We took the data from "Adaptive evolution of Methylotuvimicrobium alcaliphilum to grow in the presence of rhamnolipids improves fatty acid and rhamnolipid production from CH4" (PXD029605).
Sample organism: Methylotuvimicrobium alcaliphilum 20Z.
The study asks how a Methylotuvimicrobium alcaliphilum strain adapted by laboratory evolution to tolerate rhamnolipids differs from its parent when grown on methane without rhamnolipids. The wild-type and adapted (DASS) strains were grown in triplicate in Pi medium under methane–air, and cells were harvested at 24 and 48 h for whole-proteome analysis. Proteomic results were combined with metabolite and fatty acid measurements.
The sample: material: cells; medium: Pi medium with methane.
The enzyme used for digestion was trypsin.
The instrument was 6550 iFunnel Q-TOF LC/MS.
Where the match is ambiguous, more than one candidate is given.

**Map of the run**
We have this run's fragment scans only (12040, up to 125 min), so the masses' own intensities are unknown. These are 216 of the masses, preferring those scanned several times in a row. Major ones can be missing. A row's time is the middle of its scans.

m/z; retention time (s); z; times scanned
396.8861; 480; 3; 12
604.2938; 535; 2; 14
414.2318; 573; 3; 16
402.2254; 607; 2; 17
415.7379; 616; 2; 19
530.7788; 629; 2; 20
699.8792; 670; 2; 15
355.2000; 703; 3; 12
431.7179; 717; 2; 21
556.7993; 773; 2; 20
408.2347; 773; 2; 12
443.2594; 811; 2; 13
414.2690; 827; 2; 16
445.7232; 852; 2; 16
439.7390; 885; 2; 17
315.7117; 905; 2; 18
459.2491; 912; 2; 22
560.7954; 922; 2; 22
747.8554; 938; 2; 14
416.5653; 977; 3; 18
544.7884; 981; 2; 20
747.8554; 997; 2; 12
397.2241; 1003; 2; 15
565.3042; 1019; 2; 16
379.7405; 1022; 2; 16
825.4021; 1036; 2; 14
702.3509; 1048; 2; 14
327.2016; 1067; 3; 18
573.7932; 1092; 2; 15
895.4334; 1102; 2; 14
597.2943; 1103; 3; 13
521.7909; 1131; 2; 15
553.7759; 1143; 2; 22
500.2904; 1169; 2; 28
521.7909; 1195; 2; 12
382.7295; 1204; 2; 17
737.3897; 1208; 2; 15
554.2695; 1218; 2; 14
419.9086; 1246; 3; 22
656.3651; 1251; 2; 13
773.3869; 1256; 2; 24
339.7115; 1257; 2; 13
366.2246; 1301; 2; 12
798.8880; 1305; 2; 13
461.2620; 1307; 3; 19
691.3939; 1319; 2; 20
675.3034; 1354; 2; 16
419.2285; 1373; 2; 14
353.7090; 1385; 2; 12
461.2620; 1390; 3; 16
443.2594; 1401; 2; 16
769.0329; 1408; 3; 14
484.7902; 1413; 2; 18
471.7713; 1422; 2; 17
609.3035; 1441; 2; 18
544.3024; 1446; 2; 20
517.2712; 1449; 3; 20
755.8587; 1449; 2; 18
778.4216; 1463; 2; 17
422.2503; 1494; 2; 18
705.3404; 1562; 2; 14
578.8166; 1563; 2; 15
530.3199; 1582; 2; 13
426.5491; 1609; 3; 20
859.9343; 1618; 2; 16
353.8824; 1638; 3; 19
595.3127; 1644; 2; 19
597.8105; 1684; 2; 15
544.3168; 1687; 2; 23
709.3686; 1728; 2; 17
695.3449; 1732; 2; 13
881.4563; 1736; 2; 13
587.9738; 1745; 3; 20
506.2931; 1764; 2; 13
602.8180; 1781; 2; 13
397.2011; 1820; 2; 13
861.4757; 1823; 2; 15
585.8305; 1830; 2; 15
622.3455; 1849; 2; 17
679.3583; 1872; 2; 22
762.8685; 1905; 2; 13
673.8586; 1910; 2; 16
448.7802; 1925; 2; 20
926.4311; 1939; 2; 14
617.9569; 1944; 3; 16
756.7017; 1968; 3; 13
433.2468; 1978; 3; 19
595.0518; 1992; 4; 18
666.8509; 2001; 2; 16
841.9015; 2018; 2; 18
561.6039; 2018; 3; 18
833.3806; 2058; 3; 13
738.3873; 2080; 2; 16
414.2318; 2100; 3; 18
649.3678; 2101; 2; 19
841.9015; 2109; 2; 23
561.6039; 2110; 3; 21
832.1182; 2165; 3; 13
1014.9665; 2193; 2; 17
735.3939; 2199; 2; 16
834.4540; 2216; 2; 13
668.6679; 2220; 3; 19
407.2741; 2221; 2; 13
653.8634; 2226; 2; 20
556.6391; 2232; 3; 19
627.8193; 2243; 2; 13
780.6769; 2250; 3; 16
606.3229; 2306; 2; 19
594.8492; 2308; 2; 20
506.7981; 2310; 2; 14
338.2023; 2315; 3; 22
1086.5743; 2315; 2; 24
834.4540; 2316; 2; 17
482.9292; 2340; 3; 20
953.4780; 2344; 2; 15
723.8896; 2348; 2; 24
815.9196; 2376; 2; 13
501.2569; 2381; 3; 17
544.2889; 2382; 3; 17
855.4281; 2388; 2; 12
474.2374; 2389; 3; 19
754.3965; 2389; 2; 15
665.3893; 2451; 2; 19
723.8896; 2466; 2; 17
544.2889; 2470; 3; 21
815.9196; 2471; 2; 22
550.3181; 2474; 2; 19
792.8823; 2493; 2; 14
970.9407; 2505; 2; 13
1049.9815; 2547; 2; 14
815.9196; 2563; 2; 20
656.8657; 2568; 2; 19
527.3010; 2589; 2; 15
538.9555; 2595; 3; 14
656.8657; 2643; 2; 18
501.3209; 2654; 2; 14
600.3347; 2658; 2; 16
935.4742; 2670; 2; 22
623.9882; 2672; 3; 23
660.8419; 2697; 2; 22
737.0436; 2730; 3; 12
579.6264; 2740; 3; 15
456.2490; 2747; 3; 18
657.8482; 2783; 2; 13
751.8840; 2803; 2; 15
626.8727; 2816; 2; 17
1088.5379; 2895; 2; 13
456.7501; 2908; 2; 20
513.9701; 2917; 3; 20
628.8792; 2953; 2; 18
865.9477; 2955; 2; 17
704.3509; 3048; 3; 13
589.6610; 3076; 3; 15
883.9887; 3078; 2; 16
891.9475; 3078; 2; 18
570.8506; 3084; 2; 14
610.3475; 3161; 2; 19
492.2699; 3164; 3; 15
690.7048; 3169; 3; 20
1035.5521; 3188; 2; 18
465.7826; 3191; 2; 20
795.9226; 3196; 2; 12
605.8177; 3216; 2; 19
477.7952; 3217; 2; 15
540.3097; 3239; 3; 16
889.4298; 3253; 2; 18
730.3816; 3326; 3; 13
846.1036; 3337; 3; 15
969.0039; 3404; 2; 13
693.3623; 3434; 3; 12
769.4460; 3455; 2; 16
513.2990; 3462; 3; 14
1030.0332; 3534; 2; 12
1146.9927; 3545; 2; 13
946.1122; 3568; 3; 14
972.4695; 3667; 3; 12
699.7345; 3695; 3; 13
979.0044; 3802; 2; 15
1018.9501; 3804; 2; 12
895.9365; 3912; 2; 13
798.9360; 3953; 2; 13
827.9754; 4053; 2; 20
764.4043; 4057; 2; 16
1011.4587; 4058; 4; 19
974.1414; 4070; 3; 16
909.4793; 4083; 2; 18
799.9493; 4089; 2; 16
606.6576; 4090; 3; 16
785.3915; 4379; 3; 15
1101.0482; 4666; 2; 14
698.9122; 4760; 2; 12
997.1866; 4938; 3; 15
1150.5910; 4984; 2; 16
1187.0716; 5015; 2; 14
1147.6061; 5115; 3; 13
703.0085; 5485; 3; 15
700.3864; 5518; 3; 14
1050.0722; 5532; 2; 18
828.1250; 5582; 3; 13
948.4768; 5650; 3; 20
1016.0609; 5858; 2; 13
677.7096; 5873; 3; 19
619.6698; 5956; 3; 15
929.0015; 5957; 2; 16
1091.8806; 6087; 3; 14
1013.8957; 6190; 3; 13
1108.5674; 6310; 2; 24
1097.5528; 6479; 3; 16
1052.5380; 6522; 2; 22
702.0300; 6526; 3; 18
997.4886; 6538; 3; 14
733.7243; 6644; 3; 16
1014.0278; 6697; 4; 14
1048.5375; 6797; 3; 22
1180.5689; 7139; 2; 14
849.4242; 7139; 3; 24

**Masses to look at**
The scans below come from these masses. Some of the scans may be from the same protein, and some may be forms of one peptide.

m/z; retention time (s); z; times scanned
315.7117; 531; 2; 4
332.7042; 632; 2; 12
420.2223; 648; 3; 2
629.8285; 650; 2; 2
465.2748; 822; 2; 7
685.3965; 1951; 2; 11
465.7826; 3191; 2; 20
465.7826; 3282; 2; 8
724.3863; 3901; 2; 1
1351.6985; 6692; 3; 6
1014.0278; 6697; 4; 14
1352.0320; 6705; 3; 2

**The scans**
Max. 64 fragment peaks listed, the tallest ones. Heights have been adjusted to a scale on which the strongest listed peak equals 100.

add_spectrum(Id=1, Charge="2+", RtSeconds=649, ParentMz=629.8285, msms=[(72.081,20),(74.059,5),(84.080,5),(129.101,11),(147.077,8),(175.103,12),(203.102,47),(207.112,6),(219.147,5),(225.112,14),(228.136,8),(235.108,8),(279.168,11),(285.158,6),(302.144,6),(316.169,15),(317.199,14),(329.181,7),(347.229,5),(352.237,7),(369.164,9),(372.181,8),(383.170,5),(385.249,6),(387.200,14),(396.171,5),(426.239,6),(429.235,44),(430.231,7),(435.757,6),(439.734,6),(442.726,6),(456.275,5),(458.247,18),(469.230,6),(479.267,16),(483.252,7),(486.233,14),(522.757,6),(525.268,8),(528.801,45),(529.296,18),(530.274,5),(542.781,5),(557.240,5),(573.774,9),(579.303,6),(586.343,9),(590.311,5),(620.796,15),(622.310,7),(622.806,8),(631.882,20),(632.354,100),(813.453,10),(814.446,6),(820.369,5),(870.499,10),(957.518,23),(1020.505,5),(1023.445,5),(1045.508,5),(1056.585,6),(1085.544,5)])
Likeliest peptide: SDVSGGGIKPWR (very high)
From: Large ribosomal subunit protein uL4 (rplD, G4STL7)
Labelled peaks: y3 = 458.247, y4 = 586.343, y8 = 870.499, y8^2 = 435.757, y9 = 957.518, y9^2 = 479.267, y10 = 1056.585, y10^2 = 528.801, b11^2 = 542.781, internal-GGI = 228.136, internal-GGGI = 285.158, immonium V = 72.081, immonium K-NH3 = 84.080

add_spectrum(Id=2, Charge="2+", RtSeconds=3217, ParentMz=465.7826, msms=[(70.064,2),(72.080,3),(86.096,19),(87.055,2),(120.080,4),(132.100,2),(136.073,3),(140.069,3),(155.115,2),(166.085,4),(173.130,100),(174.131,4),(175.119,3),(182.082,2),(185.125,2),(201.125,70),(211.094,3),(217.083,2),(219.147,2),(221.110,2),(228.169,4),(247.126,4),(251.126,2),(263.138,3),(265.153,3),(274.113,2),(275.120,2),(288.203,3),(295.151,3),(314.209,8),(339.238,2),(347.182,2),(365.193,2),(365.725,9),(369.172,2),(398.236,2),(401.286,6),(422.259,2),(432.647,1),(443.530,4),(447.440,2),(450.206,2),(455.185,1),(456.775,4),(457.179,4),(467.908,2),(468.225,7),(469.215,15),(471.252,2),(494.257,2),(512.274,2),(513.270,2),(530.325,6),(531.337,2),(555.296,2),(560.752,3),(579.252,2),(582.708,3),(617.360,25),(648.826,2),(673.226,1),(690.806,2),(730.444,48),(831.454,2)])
Likeliest peptide: SILSELLR (very high)
From: Large ribosomal subunit protein uL4 (rplD, G4STL7)
Labelled peaks: y1 = 175.119, y2 = 288.203, y3 = 401.286, y4 = 530.325, y5 = 617.360, y6 = 730.444, y6^2 = 365.725, b2 = 201.125, b3 = 314.209, b5-H2O = 512.274, a2 = 173.130, prec-H2O^2 = 456.775, internal-SE = 217.083, immonium L/I = 86.096, a2+i = 174.131

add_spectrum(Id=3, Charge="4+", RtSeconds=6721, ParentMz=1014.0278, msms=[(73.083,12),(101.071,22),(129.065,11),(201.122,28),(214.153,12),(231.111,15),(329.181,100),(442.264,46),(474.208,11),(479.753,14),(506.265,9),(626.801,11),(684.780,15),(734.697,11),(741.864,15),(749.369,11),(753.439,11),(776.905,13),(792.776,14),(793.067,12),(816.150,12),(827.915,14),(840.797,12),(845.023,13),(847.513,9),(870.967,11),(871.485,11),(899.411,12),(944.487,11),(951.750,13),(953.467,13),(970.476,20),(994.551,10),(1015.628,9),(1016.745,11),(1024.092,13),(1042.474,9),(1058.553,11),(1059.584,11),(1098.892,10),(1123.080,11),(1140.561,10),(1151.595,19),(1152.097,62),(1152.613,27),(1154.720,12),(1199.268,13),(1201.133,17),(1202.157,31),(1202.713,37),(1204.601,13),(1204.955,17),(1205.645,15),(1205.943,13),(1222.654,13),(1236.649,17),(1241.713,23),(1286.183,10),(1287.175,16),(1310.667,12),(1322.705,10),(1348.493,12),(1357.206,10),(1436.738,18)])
Likeliest peptide: SIQIPAINESESAAAVAVGEEVFGQVFNETLVHQLVTR (high)
From: Large ribosomal subunit protein uL4 (rplD, G4STL7)
Labelled peaks: y6 = 753.439, y15^2 = 870.967, y18^2 = 1058.553, y19^2 = 1123.080, y20^2 = 1151.595, y21^2 = 1201.133, y22^2 = 1236.649, y23^2 = 1286.183, y25^2 = 1357.206, y34^3 = 1204.601, y37^3 = 1322.705, b2 = 201.122, b3 = 329.181, b4 = 442.264, immonium Q = 101.071

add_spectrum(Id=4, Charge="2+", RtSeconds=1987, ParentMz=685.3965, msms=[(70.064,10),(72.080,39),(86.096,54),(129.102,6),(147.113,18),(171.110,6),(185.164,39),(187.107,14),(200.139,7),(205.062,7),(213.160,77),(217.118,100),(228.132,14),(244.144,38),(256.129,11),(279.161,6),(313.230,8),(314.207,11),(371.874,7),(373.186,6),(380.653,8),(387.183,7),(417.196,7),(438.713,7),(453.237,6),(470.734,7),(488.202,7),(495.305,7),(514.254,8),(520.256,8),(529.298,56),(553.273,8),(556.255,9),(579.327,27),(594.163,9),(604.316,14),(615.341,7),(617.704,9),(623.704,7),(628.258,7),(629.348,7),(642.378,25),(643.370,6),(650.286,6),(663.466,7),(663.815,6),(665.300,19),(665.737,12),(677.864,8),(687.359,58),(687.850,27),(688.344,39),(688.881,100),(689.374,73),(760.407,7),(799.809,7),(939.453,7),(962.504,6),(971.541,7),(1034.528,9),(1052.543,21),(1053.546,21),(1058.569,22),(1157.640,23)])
Likeliest peptide: LVVSSEIIPSTPK (very high)
From: Large ribosomal subunit protein uL4 (rplD, G4STL7)
Labelled peaks: y1 = 147.113, y5 = 529.298, y6 = 642.378, y9 = 971.541, y10 = 1058.569, y11 = 1157.640, y11^2 = 579.327, b2 = 213.160, b6 = 615.341, y1-H2O = 129.102, a2 = 185.164, internal-SSEI = 417.196, immonium P = 70.064, immonium V = 72.080, immonium L/I = 86.096

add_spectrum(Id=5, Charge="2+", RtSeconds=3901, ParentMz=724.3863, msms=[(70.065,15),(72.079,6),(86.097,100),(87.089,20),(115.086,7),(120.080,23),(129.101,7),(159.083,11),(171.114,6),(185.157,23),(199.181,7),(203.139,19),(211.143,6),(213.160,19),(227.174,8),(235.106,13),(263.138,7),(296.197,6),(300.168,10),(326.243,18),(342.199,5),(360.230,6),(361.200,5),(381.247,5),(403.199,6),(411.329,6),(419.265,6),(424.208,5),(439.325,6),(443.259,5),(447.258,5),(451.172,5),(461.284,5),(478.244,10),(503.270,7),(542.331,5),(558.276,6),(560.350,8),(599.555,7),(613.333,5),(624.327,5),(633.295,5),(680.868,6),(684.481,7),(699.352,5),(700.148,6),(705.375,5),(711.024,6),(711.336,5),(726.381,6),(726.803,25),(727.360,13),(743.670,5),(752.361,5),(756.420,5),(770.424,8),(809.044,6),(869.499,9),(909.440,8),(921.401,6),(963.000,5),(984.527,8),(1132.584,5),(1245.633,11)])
Likeliest peptide: VLIISDEVDFNLA (very high)
From: Large ribosomal subunit protein uL4 (rplD, G4STL7)
Labelled peaks: y2 = 203.139, b2 = 213.160, b3 = 326.243, b4 = 439.325, b7 = 770.424, b8 = 869.499, b9 = 984.527, b11 = 1245.633, a4 = 411.329, immonium V = 72.079, immonium L/I = 86.097, immonium F = 120.080

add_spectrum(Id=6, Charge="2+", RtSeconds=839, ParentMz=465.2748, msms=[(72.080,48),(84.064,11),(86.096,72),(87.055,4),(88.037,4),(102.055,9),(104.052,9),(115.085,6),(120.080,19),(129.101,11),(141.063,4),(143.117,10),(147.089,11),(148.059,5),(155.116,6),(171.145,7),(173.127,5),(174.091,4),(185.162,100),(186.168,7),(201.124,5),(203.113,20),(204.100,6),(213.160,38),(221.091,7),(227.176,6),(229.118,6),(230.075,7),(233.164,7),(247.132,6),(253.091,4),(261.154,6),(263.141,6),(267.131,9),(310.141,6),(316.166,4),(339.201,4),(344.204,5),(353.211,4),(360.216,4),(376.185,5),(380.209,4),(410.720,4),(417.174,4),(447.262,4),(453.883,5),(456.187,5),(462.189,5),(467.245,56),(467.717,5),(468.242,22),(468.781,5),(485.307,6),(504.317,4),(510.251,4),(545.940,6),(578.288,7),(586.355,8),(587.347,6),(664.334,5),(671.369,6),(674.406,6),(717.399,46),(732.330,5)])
Likeliest peptide: VIMTPAAVK (high)
From: Large ribosomal subunit protein uL4 (rplD, G4STL7)
Labelled peaks: y5 = 485.307, y6 = 586.355, y7 = 717.399, b2 = 213.160, b3 = 344.204, y1-H2O = 129.101, a2 = 185.162, internal-PAAV = 339.201, immonium V = 72.080, immonium L/I = 86.096, immonium M = 104.052

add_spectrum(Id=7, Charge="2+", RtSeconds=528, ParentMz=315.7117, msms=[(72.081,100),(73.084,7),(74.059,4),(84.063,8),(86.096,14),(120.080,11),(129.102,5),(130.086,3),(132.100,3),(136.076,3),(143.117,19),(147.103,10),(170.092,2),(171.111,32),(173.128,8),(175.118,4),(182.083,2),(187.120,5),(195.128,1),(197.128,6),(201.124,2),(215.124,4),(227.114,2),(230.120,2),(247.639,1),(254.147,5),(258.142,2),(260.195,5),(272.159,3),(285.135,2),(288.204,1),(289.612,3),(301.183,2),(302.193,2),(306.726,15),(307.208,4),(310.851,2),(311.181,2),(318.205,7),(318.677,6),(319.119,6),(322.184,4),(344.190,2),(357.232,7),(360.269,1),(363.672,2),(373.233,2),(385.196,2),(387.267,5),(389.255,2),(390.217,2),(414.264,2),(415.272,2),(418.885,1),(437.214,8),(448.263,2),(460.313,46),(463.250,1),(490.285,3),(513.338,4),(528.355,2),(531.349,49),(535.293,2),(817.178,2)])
Likeliest peptide: unidentified

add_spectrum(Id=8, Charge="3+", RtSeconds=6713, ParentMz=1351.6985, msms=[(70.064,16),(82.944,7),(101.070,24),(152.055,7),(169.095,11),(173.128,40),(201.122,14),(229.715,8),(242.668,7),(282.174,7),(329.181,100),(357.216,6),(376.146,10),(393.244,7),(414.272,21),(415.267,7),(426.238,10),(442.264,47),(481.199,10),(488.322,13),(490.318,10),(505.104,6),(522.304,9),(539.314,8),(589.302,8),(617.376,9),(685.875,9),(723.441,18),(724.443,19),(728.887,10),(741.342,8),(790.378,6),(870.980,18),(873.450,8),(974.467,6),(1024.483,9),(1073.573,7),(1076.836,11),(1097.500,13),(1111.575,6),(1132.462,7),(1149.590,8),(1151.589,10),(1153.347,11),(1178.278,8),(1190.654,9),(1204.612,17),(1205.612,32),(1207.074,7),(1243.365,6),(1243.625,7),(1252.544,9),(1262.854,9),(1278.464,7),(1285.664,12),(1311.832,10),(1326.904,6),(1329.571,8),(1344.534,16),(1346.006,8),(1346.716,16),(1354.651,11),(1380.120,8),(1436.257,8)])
Same neutral mass as scan 3, at another charge and at about the same time. Shared peaks include scan 3's b2, b3, b4, y15^2 and y20^2.
Likeliest peptide: SIQIPAINESESAAAVAVGEEVFGQVFNETLVHQLVTR (high)
From: Large ribosomal subunit protein uL4 (rplD, G4STL7)
Labelled peaks: y4 = 488.322, y12^2 = 728.887, y15^2 = 870.980, y20^2 = 1151.589, y27^2 = 1436.257, b2 = 201.122, b3 = 329.181, b4 = 442.264, b5 = 539.314, b7 = 723.441, a2 = 173.128, a4 = 414.272, prec-NH3^3 = 1346.006, immonium P = 70.064, immonium Q = 101.070

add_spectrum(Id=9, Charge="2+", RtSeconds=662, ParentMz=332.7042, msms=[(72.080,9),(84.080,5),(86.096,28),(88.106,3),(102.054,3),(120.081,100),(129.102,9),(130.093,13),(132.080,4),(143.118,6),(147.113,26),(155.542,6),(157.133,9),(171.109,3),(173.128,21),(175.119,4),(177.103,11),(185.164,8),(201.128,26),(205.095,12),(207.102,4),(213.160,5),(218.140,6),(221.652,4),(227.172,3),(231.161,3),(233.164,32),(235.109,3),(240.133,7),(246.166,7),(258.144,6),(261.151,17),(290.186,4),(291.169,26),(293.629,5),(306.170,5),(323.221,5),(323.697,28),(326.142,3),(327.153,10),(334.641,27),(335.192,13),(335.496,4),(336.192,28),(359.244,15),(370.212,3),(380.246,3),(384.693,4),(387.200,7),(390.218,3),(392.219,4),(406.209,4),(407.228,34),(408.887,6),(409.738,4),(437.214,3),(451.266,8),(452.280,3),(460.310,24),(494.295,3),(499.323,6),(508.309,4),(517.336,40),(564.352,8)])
Likeliest peptide: not identified

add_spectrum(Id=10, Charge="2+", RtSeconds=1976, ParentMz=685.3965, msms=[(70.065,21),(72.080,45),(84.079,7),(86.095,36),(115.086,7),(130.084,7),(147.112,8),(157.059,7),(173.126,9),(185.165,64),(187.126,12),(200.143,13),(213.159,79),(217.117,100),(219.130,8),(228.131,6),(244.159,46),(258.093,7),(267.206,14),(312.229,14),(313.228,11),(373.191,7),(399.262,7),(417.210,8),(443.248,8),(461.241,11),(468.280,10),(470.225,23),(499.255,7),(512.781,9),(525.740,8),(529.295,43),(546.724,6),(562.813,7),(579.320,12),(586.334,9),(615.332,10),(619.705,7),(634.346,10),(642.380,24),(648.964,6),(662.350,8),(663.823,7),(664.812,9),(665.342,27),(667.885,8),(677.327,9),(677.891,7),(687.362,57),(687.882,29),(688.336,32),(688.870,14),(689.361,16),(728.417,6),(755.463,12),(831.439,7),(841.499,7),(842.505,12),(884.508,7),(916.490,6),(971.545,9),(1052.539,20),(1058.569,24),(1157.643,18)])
The same precursor as scan 4 and at about the same time. Recurring here: that scan's b6, y1, y5, y6, y9, y10, y11 and y11^2.
Likeliest peptide: LVVSSEIIPSTPK (very high)
From: Large ribosomal subunit protein uL4 (rplD, G4STL7)
Labelled peaks: y1 = 147.112, y5 = 529.295, y6 = 642.380, y7 = 755.463, y8 = 884.508, y9 = 971.545, y10 = 1058.569, y11 = 1157.643, y11^2 = 579.320, b2 = 213.159, b3 = 312.229, b4 = 399.262, b6 = 615.332, b7 = 728.417, b8 = 841.499, y1-NH3 = 130.084, b5-H2O = 468.280, a2 = 185.165, internal-SEII = 443.248, immonium P = 70.065, immonium V = 72.080, immonium K-NH3 = 84.079, immonium L/I = 86.095

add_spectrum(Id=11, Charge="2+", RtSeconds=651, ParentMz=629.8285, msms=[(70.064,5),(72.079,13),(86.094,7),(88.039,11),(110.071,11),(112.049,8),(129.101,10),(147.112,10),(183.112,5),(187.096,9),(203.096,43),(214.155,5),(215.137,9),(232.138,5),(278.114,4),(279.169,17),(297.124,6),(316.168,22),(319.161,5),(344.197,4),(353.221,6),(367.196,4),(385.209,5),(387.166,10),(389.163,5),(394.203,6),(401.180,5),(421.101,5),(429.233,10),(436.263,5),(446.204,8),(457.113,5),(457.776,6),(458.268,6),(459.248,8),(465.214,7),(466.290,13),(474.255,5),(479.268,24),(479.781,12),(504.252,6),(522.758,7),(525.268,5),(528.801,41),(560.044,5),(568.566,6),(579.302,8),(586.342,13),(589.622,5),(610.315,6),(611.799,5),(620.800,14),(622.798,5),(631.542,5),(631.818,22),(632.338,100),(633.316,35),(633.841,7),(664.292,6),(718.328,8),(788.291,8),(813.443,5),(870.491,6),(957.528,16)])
Same precursor as scan 1 and at about the same time. Recurring here: scan 1's y4, y8, y9, y9^2 and y10^2.
Likeliest peptide: SDVSGGGIKPWR (high)
From: Large ribosomal subunit protein uL4 (rplD, G4STL7)
Labelled peaks: y4 = 586.342, y8 = 870.491, y9 = 957.528, y9^2 = 479.268, y10^2 = 528.801, b4 = 389.163, immonium P = 70.064, immonium V = 72.079, immonium L/I = 86.094, immonium D = 88.039

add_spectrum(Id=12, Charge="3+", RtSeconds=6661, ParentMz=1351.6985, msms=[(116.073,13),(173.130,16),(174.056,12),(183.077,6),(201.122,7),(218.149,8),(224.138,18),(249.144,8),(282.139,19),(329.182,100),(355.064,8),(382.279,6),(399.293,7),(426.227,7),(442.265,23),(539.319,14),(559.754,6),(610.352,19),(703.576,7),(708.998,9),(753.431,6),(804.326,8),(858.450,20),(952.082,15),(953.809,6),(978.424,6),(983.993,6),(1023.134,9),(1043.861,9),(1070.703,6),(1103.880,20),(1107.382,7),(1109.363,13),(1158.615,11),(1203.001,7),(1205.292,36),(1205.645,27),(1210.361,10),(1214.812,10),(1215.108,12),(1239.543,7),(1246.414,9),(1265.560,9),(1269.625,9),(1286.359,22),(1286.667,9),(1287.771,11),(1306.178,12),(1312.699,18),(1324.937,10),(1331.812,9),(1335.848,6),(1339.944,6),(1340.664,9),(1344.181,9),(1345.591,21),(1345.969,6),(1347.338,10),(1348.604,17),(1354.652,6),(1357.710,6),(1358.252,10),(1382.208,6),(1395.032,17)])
The same precursor as scan 8. Shared peaks include scan 8's b2, b3, b4 and b5.
Likeliest peptide: SIQIPAINESESAAAVAVGEEVFGQVFNETLVHQLVTR (low)
From: Large ribosomal subunit protein uL4 (rplD, G4STL7), if the peptide is right
Labelled peaks: y6 = 753.431, b2 = 201.122, b3 = 329.182, b4 = 442.265, b5 = 539.319, b6 = 610.352, b12 = 1269.625, b13 = 1340.664, y24-H2O^2 = 1312.699, a2 = 173.130

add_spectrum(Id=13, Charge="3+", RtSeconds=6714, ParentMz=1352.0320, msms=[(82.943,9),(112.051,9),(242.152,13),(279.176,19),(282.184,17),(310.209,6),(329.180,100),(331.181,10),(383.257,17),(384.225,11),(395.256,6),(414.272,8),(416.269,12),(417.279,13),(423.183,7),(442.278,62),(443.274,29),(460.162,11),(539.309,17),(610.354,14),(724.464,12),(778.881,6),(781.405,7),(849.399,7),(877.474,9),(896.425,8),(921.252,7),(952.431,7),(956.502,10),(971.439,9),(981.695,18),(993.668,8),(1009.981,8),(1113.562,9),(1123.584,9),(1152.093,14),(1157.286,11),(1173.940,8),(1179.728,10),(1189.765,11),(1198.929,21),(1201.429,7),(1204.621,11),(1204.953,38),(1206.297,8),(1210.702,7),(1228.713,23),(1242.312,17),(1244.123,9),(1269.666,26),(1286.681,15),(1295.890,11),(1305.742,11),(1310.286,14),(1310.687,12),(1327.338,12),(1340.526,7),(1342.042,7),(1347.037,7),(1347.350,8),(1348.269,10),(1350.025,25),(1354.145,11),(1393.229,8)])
Likeliest peptide: SIQIPAINESESAAAVAVGEEVFGQVFN[+0.9840]ETLVHQLVTR (low); alternatively SIQIPAINESESAAAVAVGEEVFGQVFNETLVHQ[+0.9840]LVTR (very low)
From: Large ribosomal subunit protein uL4 (rplD, G4STL7), if the peptide is right
Labelled peaks under the best match: y11 = 1310.687, y19^2 = 1123.584, y20^2 = 1152.093, y23^2 = 1286.681, y26^2 = 1393.229, b3 = 329.180, b5 = 539.309, b6 = 610.354, internal-AAV = 242.152

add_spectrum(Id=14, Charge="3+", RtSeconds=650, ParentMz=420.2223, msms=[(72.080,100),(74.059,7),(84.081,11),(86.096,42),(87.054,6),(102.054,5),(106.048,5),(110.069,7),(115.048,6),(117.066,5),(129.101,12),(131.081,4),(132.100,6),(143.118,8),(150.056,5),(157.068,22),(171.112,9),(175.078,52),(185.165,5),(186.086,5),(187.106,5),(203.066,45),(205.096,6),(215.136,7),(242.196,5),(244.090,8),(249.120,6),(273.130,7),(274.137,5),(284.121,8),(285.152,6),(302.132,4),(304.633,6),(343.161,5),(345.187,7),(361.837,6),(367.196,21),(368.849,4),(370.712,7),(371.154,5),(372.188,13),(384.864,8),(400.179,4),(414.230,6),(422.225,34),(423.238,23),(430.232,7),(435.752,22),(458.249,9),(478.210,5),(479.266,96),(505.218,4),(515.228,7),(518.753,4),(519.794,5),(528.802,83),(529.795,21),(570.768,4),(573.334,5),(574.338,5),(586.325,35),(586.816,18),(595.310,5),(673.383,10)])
Same neutral mass as scan 1, in a different charge state and at about the same time. Shared peaks include that scan's y3, y8^2, y9^2 and y10^2.
Likeliest peptide: SDVSGGGIKPWR (high)
From: Large ribosomal subunit protein uL4 (rplD, G4STL7)
Labelled peaks: y3 = 458.249, y8^2 = 435.752, y9^2 = 479.266, y10^2 = 528.802, y11^2 = 586.325, b2 = 203.066, b3 = 302.132, y10-H2O^2 = 519.794, b3-H2O = 284.121, b4-H2O = 371.154, a3 = 274.137, internal-GG-CO = 87.054, internal-GG = 115.048, internal-GI-CO = 143.118, internal-GI = 171.112, internal-VS = 187.106, immonium V = 72.080, immonium K-NH3 = 84.081, immonium L/I = 86.096

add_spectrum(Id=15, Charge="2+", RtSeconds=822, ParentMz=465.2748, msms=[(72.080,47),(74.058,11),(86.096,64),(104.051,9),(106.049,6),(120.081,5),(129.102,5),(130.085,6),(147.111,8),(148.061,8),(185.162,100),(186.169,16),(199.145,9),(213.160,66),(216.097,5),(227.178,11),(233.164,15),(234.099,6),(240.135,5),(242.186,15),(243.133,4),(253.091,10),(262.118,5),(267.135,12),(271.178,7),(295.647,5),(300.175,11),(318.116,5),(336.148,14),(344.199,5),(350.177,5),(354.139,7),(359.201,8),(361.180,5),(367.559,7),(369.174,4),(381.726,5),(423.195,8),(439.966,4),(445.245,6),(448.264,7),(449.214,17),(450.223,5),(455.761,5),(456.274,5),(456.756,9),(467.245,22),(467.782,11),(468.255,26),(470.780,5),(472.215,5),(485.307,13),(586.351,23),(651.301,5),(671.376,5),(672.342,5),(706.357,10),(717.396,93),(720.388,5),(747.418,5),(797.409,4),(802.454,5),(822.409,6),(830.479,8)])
Same precursor as scan 6 and at about the same time. Recurring here: that scan's b2, b3, y5, y6 and y7.
Likeliest peptide: VIMTPAAVK (very high)
From: Large ribosomal subunit protein uL4 (rplD, G4STL7)
Labelled peaks: y1 = 147.111, y5 = 485.307, y6 = 586.351, y7 = 717.396, y7^2 = 359.201, y8 = 830.479, b2 = 213.160, b3 = 344.199, b4 = 445.245, y1-H2O = 129.102, y1-NH3 = 130.085, a2 = 185.162, prec-H2O^2 = 456.274, prec-NH3^2 = 456.756, internal-PAA = 240.135, immonium V = 72.080, immonium L/I = 86.096, immonium M = 104.051

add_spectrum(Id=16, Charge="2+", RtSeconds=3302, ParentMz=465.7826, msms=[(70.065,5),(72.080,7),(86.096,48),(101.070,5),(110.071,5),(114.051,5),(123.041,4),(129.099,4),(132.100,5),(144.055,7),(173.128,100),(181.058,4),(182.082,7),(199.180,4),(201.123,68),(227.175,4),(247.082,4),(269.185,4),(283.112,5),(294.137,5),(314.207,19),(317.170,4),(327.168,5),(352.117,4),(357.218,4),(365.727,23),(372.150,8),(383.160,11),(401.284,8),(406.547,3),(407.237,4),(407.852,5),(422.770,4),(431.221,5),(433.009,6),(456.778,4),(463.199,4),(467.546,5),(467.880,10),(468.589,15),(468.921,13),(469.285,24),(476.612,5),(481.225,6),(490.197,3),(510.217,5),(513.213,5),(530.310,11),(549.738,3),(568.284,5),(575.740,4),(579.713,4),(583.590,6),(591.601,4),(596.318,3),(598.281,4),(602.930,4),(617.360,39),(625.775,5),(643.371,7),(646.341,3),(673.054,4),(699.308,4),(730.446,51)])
The same precursor as scan 2. Shared peaks include scan 2's b2, b3, y3, y5, y6 and y6^2.
Likeliest peptide: SILSELLR (high)
From: Large ribosomal subunit protein uL4 (rplD, G4STL7)
Labelled peaks: y3 = 401.284, y5 = 617.360, y6 = 730.446, y6^2 = 365.727, b2 = 201.123, b3 = 314.207, b6 = 643.371, a2 = 173.128, prec-H2O^2 = 456.778, internal-IL-CO = 199.180, internal-IL = 227.175, immonium L/I = 86.096

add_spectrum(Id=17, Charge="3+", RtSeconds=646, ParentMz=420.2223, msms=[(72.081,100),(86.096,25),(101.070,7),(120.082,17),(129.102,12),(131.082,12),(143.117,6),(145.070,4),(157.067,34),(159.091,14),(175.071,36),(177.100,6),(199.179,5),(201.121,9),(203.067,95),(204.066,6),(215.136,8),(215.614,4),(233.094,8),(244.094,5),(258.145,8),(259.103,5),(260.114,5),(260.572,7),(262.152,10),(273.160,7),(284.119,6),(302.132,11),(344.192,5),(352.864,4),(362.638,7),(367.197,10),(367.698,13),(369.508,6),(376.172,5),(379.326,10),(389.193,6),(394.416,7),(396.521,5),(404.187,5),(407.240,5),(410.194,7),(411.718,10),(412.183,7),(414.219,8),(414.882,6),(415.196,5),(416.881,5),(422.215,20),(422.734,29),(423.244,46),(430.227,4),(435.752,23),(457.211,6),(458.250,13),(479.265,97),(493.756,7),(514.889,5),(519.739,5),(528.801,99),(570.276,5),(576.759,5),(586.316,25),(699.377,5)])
The same precursor as scan 14 and at about the same time. Recurring here: scan 14's b2, b3, y3, y8^2, y9^2, y10^2 and y11^2.
Likeliest peptide: SDVSGGGIKPWR (very high)
From: Large ribosomal subunit protein uL4 (rplD, G4STL7)
Labelled peaks: y3 = 458.250, y7^2 = 407.240, y8^2 = 435.752, y9^2 = 479.265, y10^2 = 528.801, y11^2 = 586.316, b2 = 203.067, b3 = 302.132, b3-H2O = 284.119, a2 = 175.071, prec-H2O^3 = 414.219, internal-SGGG = 259.103, immonium V = 72.081, immonium L/I = 86.096, immonium W = 159.091

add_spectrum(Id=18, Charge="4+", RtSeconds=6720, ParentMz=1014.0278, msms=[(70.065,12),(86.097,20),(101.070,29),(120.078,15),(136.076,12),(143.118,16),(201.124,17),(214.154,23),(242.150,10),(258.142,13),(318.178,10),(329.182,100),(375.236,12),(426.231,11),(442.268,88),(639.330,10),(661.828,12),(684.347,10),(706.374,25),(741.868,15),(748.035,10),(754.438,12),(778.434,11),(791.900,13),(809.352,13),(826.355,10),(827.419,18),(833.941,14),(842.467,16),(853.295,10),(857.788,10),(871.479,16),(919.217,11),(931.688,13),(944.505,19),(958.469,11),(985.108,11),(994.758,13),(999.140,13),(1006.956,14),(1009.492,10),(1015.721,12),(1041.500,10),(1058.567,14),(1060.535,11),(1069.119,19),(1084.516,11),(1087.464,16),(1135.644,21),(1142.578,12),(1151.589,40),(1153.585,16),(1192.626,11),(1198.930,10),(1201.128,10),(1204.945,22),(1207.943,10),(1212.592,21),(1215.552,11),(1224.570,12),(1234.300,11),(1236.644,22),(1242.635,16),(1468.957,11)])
The same precursor as scan 3 and at about the same time. Shared peaks include scan 3's b2, b3, b4, y18^2, y20^2, y21^2 and y22^2.
Likeliest peptide: SIQIPAINESESAAAVAVGEEVFGQVFNETLVHQLVTR (high)
From: Large ribosomal subunit protein uL4 (rplD, G4STL7)
Labelled peaks: y3 = 375.236, y13^2 = 778.434, y14^2 = 842.467, y16^2 = 944.505, y18^2 = 1058.567, y20^2 = 1151.589, y21^2 = 1201.128, y22^2 = 1236.644, y23^3 = 857.788, b2 = 201.124, b3 = 329.182, b4 = 442.268, y14-NH3^2 = 833.941, y20-H2O^2 = 1142.578, y21-NH3^2 = 1192.626, internal-IQ-CO = 214.154, internal-IQ = 242.150, immonium P = 70.065, immonium L/I = 86.097, immonium Q = 101.070, immonium F = 120.078

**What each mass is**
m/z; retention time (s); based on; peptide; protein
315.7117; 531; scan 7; unlabelled; -
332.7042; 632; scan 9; unlabelled; -
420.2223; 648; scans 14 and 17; SDVSGGGIKPWR; rplD
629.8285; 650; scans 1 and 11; SDVSGGGIKPWR; rplD
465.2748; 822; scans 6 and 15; VIMTPAAVK; rplD
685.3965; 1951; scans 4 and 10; LVVSSEIIPSTPK; rplD
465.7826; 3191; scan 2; SILSELLR; rplD
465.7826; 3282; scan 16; SILSELLR; rplD
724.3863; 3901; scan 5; VLIISDEVDFNLA; rplD
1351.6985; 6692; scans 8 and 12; SIQIPAINESESAAAVAVGEEVFGQVFNETLVHQLVTR; rplD
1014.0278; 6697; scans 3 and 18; SIQIPAINESESAAAVAVGEEVFGQVFNETLVHQLVTR; rplD
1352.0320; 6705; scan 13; SIQIPAINESESAAAVAVGEEVFGQVFN[+0.9840]ETLVHQLVTR (only a guess); rplD, if the peptide is right

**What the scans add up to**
- Scans 1, 2, 3, 4, 5, 6, 8, 10, 11, 14, 15, 16, 17 and 18: 6 peptides of Large ribosomal subunit protein uL4 (rplD, G4STL7). These scans cover residues 2-39, 55-66, 112-119, 123-135, 151-163 and 191-199 of its 206 residues. Scans 12 and 13 may belong here too.